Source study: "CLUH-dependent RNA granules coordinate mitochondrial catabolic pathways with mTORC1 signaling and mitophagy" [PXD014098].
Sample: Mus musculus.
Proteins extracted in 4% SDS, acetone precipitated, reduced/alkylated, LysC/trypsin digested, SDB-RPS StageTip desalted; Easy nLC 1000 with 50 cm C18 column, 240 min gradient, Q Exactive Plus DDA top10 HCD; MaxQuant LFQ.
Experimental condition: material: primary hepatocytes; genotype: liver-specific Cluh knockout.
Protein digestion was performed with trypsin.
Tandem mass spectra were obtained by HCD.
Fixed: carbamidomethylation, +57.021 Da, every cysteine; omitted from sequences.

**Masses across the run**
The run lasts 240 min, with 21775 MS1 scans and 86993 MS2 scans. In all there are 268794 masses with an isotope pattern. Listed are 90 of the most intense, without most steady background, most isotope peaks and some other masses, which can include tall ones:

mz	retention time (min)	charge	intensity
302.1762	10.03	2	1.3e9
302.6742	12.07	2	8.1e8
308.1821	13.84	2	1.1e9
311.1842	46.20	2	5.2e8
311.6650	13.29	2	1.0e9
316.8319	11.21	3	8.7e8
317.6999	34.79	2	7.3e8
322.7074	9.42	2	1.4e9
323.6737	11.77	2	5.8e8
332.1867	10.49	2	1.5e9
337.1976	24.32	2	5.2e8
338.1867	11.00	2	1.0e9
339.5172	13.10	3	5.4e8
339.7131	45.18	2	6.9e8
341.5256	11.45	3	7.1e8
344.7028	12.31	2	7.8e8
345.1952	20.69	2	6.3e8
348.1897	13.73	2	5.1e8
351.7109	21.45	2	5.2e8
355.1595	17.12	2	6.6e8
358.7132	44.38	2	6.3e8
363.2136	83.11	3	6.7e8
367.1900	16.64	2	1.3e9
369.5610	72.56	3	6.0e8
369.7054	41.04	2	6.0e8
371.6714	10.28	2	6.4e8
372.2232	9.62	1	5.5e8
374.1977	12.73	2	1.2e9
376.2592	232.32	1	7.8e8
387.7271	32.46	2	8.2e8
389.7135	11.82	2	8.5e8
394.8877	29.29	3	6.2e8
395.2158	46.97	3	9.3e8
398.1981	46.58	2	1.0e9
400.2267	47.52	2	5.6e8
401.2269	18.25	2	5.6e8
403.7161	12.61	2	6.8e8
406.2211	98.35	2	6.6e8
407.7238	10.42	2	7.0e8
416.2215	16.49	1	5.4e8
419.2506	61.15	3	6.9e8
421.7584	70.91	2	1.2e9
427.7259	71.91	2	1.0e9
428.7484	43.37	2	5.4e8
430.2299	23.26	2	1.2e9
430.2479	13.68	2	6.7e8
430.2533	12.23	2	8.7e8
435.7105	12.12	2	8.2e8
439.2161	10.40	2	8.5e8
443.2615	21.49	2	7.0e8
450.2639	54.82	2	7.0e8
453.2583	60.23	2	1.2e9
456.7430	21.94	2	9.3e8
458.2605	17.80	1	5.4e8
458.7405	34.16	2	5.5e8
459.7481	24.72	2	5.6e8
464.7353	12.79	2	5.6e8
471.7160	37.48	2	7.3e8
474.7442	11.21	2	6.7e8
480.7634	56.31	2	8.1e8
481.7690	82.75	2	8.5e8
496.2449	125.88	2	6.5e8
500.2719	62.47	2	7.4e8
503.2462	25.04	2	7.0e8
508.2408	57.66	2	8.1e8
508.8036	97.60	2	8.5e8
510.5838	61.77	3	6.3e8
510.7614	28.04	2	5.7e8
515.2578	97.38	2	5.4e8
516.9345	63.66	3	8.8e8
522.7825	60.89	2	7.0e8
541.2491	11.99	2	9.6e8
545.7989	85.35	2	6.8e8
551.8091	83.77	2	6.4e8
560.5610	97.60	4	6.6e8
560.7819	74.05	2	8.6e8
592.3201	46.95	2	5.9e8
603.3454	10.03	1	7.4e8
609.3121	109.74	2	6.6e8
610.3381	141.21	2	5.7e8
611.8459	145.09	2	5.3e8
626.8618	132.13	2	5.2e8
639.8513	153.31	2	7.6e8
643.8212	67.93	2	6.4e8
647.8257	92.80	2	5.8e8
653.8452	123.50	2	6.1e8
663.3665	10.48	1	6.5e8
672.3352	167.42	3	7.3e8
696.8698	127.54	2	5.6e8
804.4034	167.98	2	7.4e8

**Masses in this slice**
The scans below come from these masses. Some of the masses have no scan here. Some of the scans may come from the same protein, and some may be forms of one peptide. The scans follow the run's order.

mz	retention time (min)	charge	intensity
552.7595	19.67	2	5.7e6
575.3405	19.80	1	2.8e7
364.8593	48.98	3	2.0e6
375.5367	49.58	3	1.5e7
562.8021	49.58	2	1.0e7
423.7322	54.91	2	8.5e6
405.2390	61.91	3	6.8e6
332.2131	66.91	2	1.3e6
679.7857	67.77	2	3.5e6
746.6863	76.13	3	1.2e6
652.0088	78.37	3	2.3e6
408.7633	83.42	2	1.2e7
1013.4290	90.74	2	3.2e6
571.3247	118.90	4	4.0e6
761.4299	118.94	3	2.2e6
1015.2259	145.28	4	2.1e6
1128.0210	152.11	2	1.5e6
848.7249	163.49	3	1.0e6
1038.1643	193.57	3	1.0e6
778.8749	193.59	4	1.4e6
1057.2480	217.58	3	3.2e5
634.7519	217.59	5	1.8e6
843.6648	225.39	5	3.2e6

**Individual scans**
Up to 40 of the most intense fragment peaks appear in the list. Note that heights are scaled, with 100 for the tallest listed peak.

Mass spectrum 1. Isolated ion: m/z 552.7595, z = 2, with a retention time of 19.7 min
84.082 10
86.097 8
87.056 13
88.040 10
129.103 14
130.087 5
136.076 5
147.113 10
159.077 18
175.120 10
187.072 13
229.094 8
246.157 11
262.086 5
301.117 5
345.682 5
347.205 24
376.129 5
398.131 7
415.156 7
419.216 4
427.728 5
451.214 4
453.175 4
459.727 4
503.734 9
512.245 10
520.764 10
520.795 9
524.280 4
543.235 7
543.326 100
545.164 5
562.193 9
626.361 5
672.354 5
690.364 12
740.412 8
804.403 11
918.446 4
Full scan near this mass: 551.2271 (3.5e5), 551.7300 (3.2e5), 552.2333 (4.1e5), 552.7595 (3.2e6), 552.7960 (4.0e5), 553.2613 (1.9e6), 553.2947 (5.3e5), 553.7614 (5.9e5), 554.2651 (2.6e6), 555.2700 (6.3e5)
Suggested sequence: DANNM[Oxidation]PVTAR - 99%
Assigned peaks: 87.056 (imm N), 88.040 (a_1+), 159.077 (a_2+), 175.120 (y_1+), 187.072 (b_2+), 229.094 (int. NN), 246.157 (y_2+), 262.086 (int. NM[Oxidation]), 301.117 (b_3+), 345.682 (y_6++), 347.205 (y_3+), 376.129 (int. NNM[Oxidation]), 398.131 (b_4-NH3+), 415.156 (b_4+), 427.728 (y_8-CH4SO++), 451.214 (y_8-NH3++), 459.727 (y_8++), 520.764 (precursor-CH4SO++), 543.326 (y_5+), 545.164 (b_5-NH3+), 562.193 (b_5+), 626.361 (y_6-CH4SO+), 672.354 (y_6-H2O+), 690.364 (y_6+), 804.403 (y_7+), 918.446 (y_8+)

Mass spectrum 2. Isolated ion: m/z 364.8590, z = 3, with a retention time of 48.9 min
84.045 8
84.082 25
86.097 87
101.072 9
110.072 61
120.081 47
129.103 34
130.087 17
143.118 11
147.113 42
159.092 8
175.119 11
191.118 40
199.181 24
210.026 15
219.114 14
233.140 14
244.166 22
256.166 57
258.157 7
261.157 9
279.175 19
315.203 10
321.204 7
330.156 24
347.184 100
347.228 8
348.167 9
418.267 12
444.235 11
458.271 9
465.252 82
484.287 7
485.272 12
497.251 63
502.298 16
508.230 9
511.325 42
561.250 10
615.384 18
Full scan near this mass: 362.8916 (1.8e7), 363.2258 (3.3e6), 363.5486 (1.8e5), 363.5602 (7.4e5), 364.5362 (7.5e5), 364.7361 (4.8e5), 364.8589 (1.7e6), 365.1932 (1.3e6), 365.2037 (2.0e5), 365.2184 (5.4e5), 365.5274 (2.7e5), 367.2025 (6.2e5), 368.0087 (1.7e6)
Suggested sequence: unassigned

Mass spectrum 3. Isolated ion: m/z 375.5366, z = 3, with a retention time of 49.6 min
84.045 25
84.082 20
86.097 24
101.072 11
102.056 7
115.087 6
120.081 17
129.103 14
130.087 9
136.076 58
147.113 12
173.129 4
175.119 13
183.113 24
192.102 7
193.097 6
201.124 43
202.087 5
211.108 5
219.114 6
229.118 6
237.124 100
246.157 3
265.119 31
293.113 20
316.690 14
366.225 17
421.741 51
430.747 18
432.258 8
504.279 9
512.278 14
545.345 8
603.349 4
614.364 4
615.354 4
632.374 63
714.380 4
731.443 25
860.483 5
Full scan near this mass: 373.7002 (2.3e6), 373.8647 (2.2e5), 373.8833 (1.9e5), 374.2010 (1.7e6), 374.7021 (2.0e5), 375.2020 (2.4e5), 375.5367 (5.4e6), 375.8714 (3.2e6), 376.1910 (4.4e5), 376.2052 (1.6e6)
Suggested sequence: TYEVSLREK - 99%
Assigned peaks: 84.045 (imm E-H2O), 84.082 (imm K-NH3), 86.097 (imm L/I), 102.056 (imm E), 129.103 (y_1-H2O+), 130.087 (y_1-NH3+), 136.076 (imm Y), 147.113 (y_1+), 173.129 (int. SL-CO), 183.113 (int. SL-H2O), 201.124 (int. SL), 211.108 (int. EV-H2O), 229.118 (int. EV), 237.124 (a_2+), 265.119 (b_2+), 293.113 (int. YE), 316.690 (y_5++), 366.225 (y_6++), 421.741 (y_7-H2O++), 430.747 (y_7++), 432.258 (y_3+), 512.278 (y_8++), 545.345 (y_4+), 614.364 (y_5-H2O+), 632.374 (y_5+), 731.443 (y_6+), 860.483 (y_7+)

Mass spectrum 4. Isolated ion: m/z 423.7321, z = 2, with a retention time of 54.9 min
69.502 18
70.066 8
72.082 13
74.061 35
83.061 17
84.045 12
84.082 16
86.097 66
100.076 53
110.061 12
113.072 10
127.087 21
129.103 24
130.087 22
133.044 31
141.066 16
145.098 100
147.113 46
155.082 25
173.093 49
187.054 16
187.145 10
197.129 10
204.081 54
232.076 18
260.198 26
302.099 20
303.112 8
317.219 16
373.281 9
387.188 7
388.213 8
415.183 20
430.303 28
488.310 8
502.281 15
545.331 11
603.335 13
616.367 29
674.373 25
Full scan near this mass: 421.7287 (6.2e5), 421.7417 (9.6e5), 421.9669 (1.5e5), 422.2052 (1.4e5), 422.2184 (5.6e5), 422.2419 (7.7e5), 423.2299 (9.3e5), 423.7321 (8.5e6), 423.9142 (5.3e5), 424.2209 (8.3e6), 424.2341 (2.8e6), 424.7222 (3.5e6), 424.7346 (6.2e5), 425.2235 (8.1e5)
Suggested sequence: ATADDLIK - 99%
Assigned peaks: 74.061 (imm T), 84.082 (imm K-NH3), 86.097 (imm L/I), 129.103 (y_1-H2O+), 130.087 (y_1-NH3+), 145.098 (a_2+), 147.113 (y_1+), 155.082 (b_2-H2O+), 173.093 (b_2+), 260.198 (y_2+), 302.099 (int. ADD), 373.281 (y_3+), 388.213 (y_7++), 415.183 (int. ADDL), 488.310 (y_4+), 603.335 (y_5+), 674.373 (y_6+)

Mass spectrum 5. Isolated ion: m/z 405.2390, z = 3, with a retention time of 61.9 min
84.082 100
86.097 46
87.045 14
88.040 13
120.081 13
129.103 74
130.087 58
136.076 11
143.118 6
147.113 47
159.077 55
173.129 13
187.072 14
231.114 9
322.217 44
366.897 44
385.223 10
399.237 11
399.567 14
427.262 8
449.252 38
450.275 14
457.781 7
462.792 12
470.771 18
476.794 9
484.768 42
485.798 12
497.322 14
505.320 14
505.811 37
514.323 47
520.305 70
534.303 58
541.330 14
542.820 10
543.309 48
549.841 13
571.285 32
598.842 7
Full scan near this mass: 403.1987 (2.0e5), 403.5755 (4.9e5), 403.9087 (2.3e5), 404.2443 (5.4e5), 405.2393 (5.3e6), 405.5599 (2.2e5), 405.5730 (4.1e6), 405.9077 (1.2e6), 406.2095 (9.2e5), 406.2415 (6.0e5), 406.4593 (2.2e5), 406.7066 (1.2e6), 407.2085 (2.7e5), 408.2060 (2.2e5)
Suggested sequence: DAIRDGLRAVK - 75%; alternatively DALRDGLRAVK - 25%
Mass alone cannot separate the I and L versions.
Assigned peaks under the best match: 84.082 (imm K-NH3), 86.097 (imm L/I), 88.040 (a_1+), 129.103 (y_1-H2O+), 130.087 (y_1-NH3+), 147.113 (y_1+), 159.077 (a_2+), 187.072 (b_2+), 322.217 (y_6++), 366.897 (y_10+++), 385.223 (int. IRD), 399.237 (precursor-H2O+++), 399.567 (precursor-NH3+++), 449.252 (b_8++), 457.781 (y_8++), 484.768 (b_9++), 505.320 (y_9-H2O++), 505.811 (y_9-NH3++), 514.323 (y_9++), 534.303 (b_10++), 541.330 (y_10-NH3++), 549.841 (y_10++), 571.285 (b_5+)

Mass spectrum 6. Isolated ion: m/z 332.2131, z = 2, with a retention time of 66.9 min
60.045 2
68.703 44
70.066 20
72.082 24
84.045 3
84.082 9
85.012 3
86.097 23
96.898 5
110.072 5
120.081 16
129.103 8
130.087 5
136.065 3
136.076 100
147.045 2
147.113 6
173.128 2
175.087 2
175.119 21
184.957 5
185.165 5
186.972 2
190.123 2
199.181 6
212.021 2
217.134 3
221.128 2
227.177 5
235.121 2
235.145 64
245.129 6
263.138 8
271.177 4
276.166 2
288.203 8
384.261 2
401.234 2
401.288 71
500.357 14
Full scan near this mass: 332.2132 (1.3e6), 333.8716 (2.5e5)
Suggested sequence: no reliable match

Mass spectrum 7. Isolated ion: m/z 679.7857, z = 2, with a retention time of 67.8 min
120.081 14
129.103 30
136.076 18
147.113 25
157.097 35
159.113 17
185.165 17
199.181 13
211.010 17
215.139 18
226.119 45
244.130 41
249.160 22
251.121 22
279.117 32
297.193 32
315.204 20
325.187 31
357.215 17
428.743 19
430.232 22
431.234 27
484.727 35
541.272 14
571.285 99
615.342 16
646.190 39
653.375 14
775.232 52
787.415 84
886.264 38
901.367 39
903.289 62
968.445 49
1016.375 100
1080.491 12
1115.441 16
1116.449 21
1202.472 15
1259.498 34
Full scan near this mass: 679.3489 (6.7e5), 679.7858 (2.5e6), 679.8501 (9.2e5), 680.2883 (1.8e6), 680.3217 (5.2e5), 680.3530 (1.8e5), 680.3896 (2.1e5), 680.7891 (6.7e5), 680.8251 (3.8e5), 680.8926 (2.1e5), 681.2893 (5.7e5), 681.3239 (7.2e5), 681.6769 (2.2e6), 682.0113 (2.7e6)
Suggested sequence: unidentified

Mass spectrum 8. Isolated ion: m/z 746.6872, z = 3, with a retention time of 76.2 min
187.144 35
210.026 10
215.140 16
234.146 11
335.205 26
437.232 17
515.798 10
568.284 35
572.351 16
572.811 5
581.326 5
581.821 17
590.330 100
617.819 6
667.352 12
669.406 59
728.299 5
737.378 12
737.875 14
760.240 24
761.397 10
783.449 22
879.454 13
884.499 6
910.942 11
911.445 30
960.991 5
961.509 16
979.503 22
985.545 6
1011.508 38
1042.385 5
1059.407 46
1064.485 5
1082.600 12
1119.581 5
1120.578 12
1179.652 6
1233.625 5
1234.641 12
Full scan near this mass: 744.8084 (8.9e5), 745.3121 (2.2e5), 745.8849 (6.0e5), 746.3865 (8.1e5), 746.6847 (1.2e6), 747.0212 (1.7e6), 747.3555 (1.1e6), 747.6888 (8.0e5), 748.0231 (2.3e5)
Suggested sequence: WLHCMTDDPPTTNPPTARK - 99%
Assigned peaks: 335.205 (y_6++), 437.232 (b_3+), 572.351 (y_5+), 581.326 (y_11-H2O++), 581.821 (y_11-NH3++), 590.330 (y_11++), 669.406 (y_6+), 728.299 (b_5+), 783.449 (y_7+), 884.499 (y_8+), 985.545 (y_9+), 1059.407 (b_8+), 1082.600 (y_10+), 1179.652 (y_11+)

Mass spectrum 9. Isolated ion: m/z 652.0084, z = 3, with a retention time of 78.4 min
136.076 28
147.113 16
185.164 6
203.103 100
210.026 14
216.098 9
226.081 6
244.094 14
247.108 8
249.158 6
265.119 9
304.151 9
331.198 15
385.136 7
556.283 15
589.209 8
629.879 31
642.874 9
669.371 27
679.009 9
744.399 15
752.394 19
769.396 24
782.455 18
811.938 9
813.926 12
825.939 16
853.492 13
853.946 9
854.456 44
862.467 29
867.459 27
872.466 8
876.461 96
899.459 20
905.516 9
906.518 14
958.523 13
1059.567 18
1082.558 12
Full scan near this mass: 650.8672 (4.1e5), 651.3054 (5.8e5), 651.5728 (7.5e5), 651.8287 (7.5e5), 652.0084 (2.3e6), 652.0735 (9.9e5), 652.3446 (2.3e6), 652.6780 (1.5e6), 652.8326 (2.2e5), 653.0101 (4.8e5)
Suggested sequence: unknown

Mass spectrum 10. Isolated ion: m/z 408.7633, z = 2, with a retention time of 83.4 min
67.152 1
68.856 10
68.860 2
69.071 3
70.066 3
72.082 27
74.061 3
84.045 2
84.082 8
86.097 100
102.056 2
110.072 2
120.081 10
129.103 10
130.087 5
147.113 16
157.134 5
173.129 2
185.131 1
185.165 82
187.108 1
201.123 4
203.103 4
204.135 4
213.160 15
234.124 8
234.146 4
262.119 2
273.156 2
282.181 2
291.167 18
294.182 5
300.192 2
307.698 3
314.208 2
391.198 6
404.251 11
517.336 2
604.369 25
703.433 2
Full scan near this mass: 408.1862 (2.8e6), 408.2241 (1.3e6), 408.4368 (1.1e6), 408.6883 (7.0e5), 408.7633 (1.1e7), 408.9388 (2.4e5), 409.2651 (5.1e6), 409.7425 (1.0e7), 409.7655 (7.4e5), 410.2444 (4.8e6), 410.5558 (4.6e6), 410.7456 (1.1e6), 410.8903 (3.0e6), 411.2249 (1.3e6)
Suggested sequence: LVSLIGSK - 98%
Assigned peaks: 72.082 (imm V), 84.082 (imm K-NH3), 86.097 (imm L/I), 129.103 (y_1-H2O+), 130.087 (y_1-NH3+), 147.113 (y_1+), 173.129 (int. SL-CO), 185.165 (a_2+), 187.108 (int. VS), 201.123 (int. SL), 213.160 (b_2+), 234.146 (y_2+), 273.156 (y_3-H2O+), 282.181 (b_3-H2O+), 291.167 (y_3+), 300.192 (b_3+), 314.208 (int. SLI), 404.251 (y_4+), 517.336 (y_5+), 604.369 (y_6+), 703.433 (y_7+)

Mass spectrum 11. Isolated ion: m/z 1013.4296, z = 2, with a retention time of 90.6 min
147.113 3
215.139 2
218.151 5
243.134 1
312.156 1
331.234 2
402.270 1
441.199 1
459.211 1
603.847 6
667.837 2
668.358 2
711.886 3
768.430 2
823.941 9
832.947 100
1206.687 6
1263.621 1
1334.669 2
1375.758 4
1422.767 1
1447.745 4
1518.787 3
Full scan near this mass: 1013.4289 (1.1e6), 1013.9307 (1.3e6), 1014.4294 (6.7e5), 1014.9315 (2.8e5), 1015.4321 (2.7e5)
Suggested sequence: unassigned

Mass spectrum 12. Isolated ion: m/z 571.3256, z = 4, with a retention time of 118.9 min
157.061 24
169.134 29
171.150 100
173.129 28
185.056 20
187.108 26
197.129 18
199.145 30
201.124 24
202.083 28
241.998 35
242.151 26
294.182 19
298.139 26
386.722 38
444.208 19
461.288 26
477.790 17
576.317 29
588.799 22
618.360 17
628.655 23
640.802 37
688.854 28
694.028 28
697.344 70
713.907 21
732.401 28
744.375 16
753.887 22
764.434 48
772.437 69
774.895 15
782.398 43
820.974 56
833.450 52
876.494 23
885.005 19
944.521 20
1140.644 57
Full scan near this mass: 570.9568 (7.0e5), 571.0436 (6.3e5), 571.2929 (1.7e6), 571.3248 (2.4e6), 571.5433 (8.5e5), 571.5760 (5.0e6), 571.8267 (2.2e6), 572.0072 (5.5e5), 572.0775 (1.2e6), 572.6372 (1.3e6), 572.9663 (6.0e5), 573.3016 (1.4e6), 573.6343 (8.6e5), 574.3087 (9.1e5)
Suggested sequence: VVDSLQLTGTKPVATPVDWKK - 99%
Assigned peaks: 169.134 (int. PV-CO), 171.150 (a_2+), 173.129 (int. SL-CO), 197.129 (int. PV), 199.145 (b_2+), 201.124 (int. SL), 242.151 (int. LQ), 386.722 (y_6++), 444.208 (int. DSLQ), 461.288 (y_3+), 576.317 (y_4+), 713.907 (y_13++), 764.434 (y_14++), 772.437 (y_6+), 820.974 (y_15++), 876.494 (y_16-NH3++), 885.005 (y_16++), 944.521 (y_8+), 1140.644 (y_10+)

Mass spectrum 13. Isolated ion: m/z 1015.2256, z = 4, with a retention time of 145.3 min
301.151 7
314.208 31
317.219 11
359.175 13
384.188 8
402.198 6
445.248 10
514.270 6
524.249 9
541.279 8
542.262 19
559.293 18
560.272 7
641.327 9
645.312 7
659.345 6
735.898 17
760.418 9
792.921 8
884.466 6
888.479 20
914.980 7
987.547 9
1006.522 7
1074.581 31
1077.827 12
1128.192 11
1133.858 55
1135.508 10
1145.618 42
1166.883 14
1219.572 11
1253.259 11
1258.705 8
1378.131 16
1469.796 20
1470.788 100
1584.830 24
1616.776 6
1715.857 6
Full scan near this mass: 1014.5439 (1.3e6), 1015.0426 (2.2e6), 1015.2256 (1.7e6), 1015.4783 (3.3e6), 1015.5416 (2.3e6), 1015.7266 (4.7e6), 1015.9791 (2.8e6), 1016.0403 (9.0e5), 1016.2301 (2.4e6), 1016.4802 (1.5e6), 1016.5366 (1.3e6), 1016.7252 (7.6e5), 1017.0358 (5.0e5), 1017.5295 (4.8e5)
Suggested sequence: unassigned

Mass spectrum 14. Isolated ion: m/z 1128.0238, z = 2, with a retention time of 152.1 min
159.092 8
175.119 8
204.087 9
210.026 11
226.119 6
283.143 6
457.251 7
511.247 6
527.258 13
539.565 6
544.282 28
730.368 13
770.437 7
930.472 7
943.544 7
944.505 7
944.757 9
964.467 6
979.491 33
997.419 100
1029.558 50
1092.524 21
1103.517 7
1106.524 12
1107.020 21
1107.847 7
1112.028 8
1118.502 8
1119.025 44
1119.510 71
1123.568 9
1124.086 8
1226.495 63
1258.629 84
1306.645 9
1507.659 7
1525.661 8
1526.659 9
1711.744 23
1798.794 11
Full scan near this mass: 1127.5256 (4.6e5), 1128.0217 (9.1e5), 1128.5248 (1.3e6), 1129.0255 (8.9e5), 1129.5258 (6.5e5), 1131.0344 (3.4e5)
Suggested sequence: [Acetyl]-MFRNQYDNDVTVWSPQGR - 90%
Assigned peaks: 159.092 (imm W), 175.119 (y_1+), 226.119 (int. PQ), 283.143 (int. PQG), 457.251 (y_4+), 527.258 (y_5-NH3+), 544.282 (y_5+), 730.368 (y_6+), 930.472 (y_8+), 997.419 (b_7+), 1029.558 (y_9+), 1119.025 (precursor-H2O++), 1119.510 (precursor-NH3++), 1226.495 (b_9+), 1258.629 (y_11+), 1507.659 (b_12-H2O+), 1525.661 (b_12+), 1526.659 (b_12+ isotope), 1711.744 (b_13+), 1798.794 (b_14+)

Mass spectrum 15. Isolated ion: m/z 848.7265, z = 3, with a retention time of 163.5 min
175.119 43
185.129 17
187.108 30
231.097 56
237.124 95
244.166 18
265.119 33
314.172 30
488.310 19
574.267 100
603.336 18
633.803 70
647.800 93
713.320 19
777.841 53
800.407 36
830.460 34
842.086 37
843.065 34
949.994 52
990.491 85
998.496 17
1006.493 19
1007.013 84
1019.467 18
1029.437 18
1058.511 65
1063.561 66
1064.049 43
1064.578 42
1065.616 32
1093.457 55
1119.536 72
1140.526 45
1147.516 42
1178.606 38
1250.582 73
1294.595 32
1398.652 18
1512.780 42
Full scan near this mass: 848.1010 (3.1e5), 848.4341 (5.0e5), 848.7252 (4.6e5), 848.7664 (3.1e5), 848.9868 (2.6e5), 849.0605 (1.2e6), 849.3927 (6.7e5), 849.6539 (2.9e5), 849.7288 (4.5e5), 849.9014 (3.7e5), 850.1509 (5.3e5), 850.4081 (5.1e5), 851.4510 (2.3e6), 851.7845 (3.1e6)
Suggested sequence: TYLERHMSEFMECNLDELVK - 99%
Assigned peaks: 237.124 (a_2+), 265.119 (b_2+), 488.310 (y_4+), 574.267 (b_9++), 603.336 (y_5+), 647.800 (b_10++), 713.320 (b_11++), 777.841 (b_12++), 800.407 (b_6+), 830.460 (y_7+), 990.491 (y_8+), 1019.467 (y_16++), 1093.457 (b_17++), 1119.536 (y_9+), 1140.526 (y_18++), 1147.516 (b_9+), 1250.582 (y_10+), 1294.595 (b_10+)

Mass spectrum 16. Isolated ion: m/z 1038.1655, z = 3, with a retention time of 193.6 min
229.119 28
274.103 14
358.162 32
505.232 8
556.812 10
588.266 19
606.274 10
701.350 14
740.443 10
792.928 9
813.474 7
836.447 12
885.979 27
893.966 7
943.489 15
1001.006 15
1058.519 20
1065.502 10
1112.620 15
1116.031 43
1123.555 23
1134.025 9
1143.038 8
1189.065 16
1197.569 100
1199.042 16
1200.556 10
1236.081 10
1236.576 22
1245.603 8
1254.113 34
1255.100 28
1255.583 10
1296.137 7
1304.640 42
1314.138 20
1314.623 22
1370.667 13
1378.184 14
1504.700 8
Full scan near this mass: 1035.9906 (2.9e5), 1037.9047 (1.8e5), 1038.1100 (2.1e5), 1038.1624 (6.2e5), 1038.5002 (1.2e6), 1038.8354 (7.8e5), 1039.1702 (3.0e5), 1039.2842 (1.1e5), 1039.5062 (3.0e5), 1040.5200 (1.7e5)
Suggested sequence: DLEFTIYDDDDVSPFLDGLEERPQRK - 99%
Assigned peaks: 229.119 (b_2+), 358.162 (b_3+), 505.232 (b_4+), 556.812 (y_9++), 588.266 (b_5-H2O+), 606.274 (b_5+), 701.350 (b_6-H2O+), 792.928 (y_13++), 813.474 (y_6+), 836.447 (y_14++), 885.979 (y_15++), 943.489 (y_16++), 1001.006 (y_17++), 1058.519 (y_18++), 1112.620 (y_9+), 1116.031 (y_19++), 1189.065 (y_20-NH3++), 1197.569 (y_20++), 1245.603 (y_21-NH3++), 1254.113 (y_21++), 1296.137 (y_22-NH3++), 1304.640 (y_22++), 1378.184 (y_23++)

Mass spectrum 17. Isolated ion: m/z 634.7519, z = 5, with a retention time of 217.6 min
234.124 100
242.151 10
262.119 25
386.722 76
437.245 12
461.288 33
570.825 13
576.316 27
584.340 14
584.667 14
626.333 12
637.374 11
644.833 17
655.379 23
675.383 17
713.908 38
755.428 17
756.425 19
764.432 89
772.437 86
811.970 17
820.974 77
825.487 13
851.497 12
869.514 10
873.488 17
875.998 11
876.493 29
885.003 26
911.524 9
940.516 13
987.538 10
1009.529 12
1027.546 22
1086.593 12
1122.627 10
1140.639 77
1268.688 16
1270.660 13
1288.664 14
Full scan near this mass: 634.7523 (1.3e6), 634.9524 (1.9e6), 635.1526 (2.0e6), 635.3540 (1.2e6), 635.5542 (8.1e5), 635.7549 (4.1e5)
Compared with scan 12, the neutral mass is about 887.45 Da heavier. The peaks in common include scan 12's y_4+, y_6+, y_6++, y_10+, y_13++, y_14++, y_15++ and y_16++. Shifted by that mass: scan 12's b_2+ to 1086.593 (b_9+ here).
Suggested sequence: NFDEILRVVDSLQLTGTKPVATPVDWKK - 99%
Assigned peaks: 234.124 (a_2+), 242.151 (int. LQ), 262.119 (b_2+), 386.722 (y_6++), 437.245 (y_7++), 461.288 (y_3+), 570.825 (y_10++), 576.316 (y_4+), 626.333 (int. PVDWK), 644.833 (b_11++), 675.383 (y_5+), 713.908 (y_13++), 755.428 (y_14-H2O++), 764.432 (y_14++), 772.437 (y_6+), 811.970 (y_15-H2O++), 820.974 (y_15++), 873.488 (y_7+), 875.998 (y_16-H2O++), 876.493 (y_16-NH3++), 885.003 (y_16++), 1086.593 (b_9+), 1122.627 (y_10-H2O+), 1140.639 (y_10+), 1288.664 (b_11+)

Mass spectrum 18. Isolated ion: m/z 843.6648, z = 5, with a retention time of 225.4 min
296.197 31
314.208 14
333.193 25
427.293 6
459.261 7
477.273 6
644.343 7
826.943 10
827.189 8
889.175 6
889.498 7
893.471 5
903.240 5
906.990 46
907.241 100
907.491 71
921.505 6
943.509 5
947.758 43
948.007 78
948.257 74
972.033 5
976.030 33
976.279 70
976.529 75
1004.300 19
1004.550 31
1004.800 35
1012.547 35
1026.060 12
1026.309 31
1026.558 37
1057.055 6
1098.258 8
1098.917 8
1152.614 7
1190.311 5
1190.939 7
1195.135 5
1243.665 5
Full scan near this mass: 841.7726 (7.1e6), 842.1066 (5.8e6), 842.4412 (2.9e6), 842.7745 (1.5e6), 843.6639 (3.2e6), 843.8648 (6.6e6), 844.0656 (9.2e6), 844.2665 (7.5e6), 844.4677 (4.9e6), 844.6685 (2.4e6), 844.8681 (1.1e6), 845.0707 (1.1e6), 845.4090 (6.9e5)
Suggested sequence: LSILYPATTGRNFDEILRVVDSLQLTGTKPVATPVDWK - 60%
Assigned peaks: 296.197 (b_3-H2O+), 314.208 (b_3+), 333.193 (y_2+), 427.293 (b_4+), 477.273 (int. SILY), 644.343 (y_5+), 889.175 (y_24+++), 976.529 (y_26+++), 1012.547 (y_9+)

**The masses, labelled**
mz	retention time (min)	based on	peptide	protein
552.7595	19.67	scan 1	DANNM[Oxidation]PVTAR	a variant or close relative of Prdx6
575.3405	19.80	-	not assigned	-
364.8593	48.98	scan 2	not assigned	-
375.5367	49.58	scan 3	TYEVSLREK	Ddb1
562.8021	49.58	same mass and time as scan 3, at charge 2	TYEVSLREK	Ddb1
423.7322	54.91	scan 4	ATADDLIK	Ddb1
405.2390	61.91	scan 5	DAIRDGLRAVK (I or L uncertain)	Cct6a (or a close relative)
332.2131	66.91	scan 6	not assigned	-
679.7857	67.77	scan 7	not assigned	-
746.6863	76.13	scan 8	WLHCMTDDPPTTNPPTARK	Ndufa12
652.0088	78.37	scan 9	not assigned	-
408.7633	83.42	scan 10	LVSLIGSK	Psma1
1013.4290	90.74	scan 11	not assigned	-
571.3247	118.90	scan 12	VVDSLQLTGTKPVATPVDWKK	Prdx6
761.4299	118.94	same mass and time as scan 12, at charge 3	VVDSLQLTGTKPVATPVDWKK	Prdx6
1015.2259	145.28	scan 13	not assigned	-
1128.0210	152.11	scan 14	[Acetyl]-MFRNQYDNDVTVWSPQGR	Psma1
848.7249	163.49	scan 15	TYLERHMSEFMECNLDELVK	Psma1
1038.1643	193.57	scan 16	DLEFTIYDDDDVSPFLDGLEERPQRK	Psma1
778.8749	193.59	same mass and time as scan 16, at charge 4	DLEFTIYDDDDVSPFLDGLEERPQRK	Psma1
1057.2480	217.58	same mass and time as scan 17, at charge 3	NFDEILRVVDSLQLTGTKPVATPVDWKK	Prdx6
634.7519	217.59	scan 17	NFDEILRVVDSLQLTGTKPVATPVDWKK	Prdx6
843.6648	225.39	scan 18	LSILYPATTGRNFDEILRVVDSLQLTGTKPVATPVDWK (uncertain)	Prdx6, if the peptide is right

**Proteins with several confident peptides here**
- Scans 1, 12 and 17: 3 peptides of Peroxiredoxin-6 (Prdx6, O08709) or of its close relatives. Scan 18 may belong here too.
- Scans 3 and 4: 2 peptides of DNA damage-binding protein 1 (Ddb1, Q3U1J4). These scans cover residues 192-200 and 1124-1131 of its 1140 residues.
- Scans 10, 14, 15 and 16: 4 peptides of Proteasome subunit alpha type-1 (Psma1, Q9R1P4). These scans cover residues 1-18, 108-115, 170-189 and 218-243 of its 263 residues.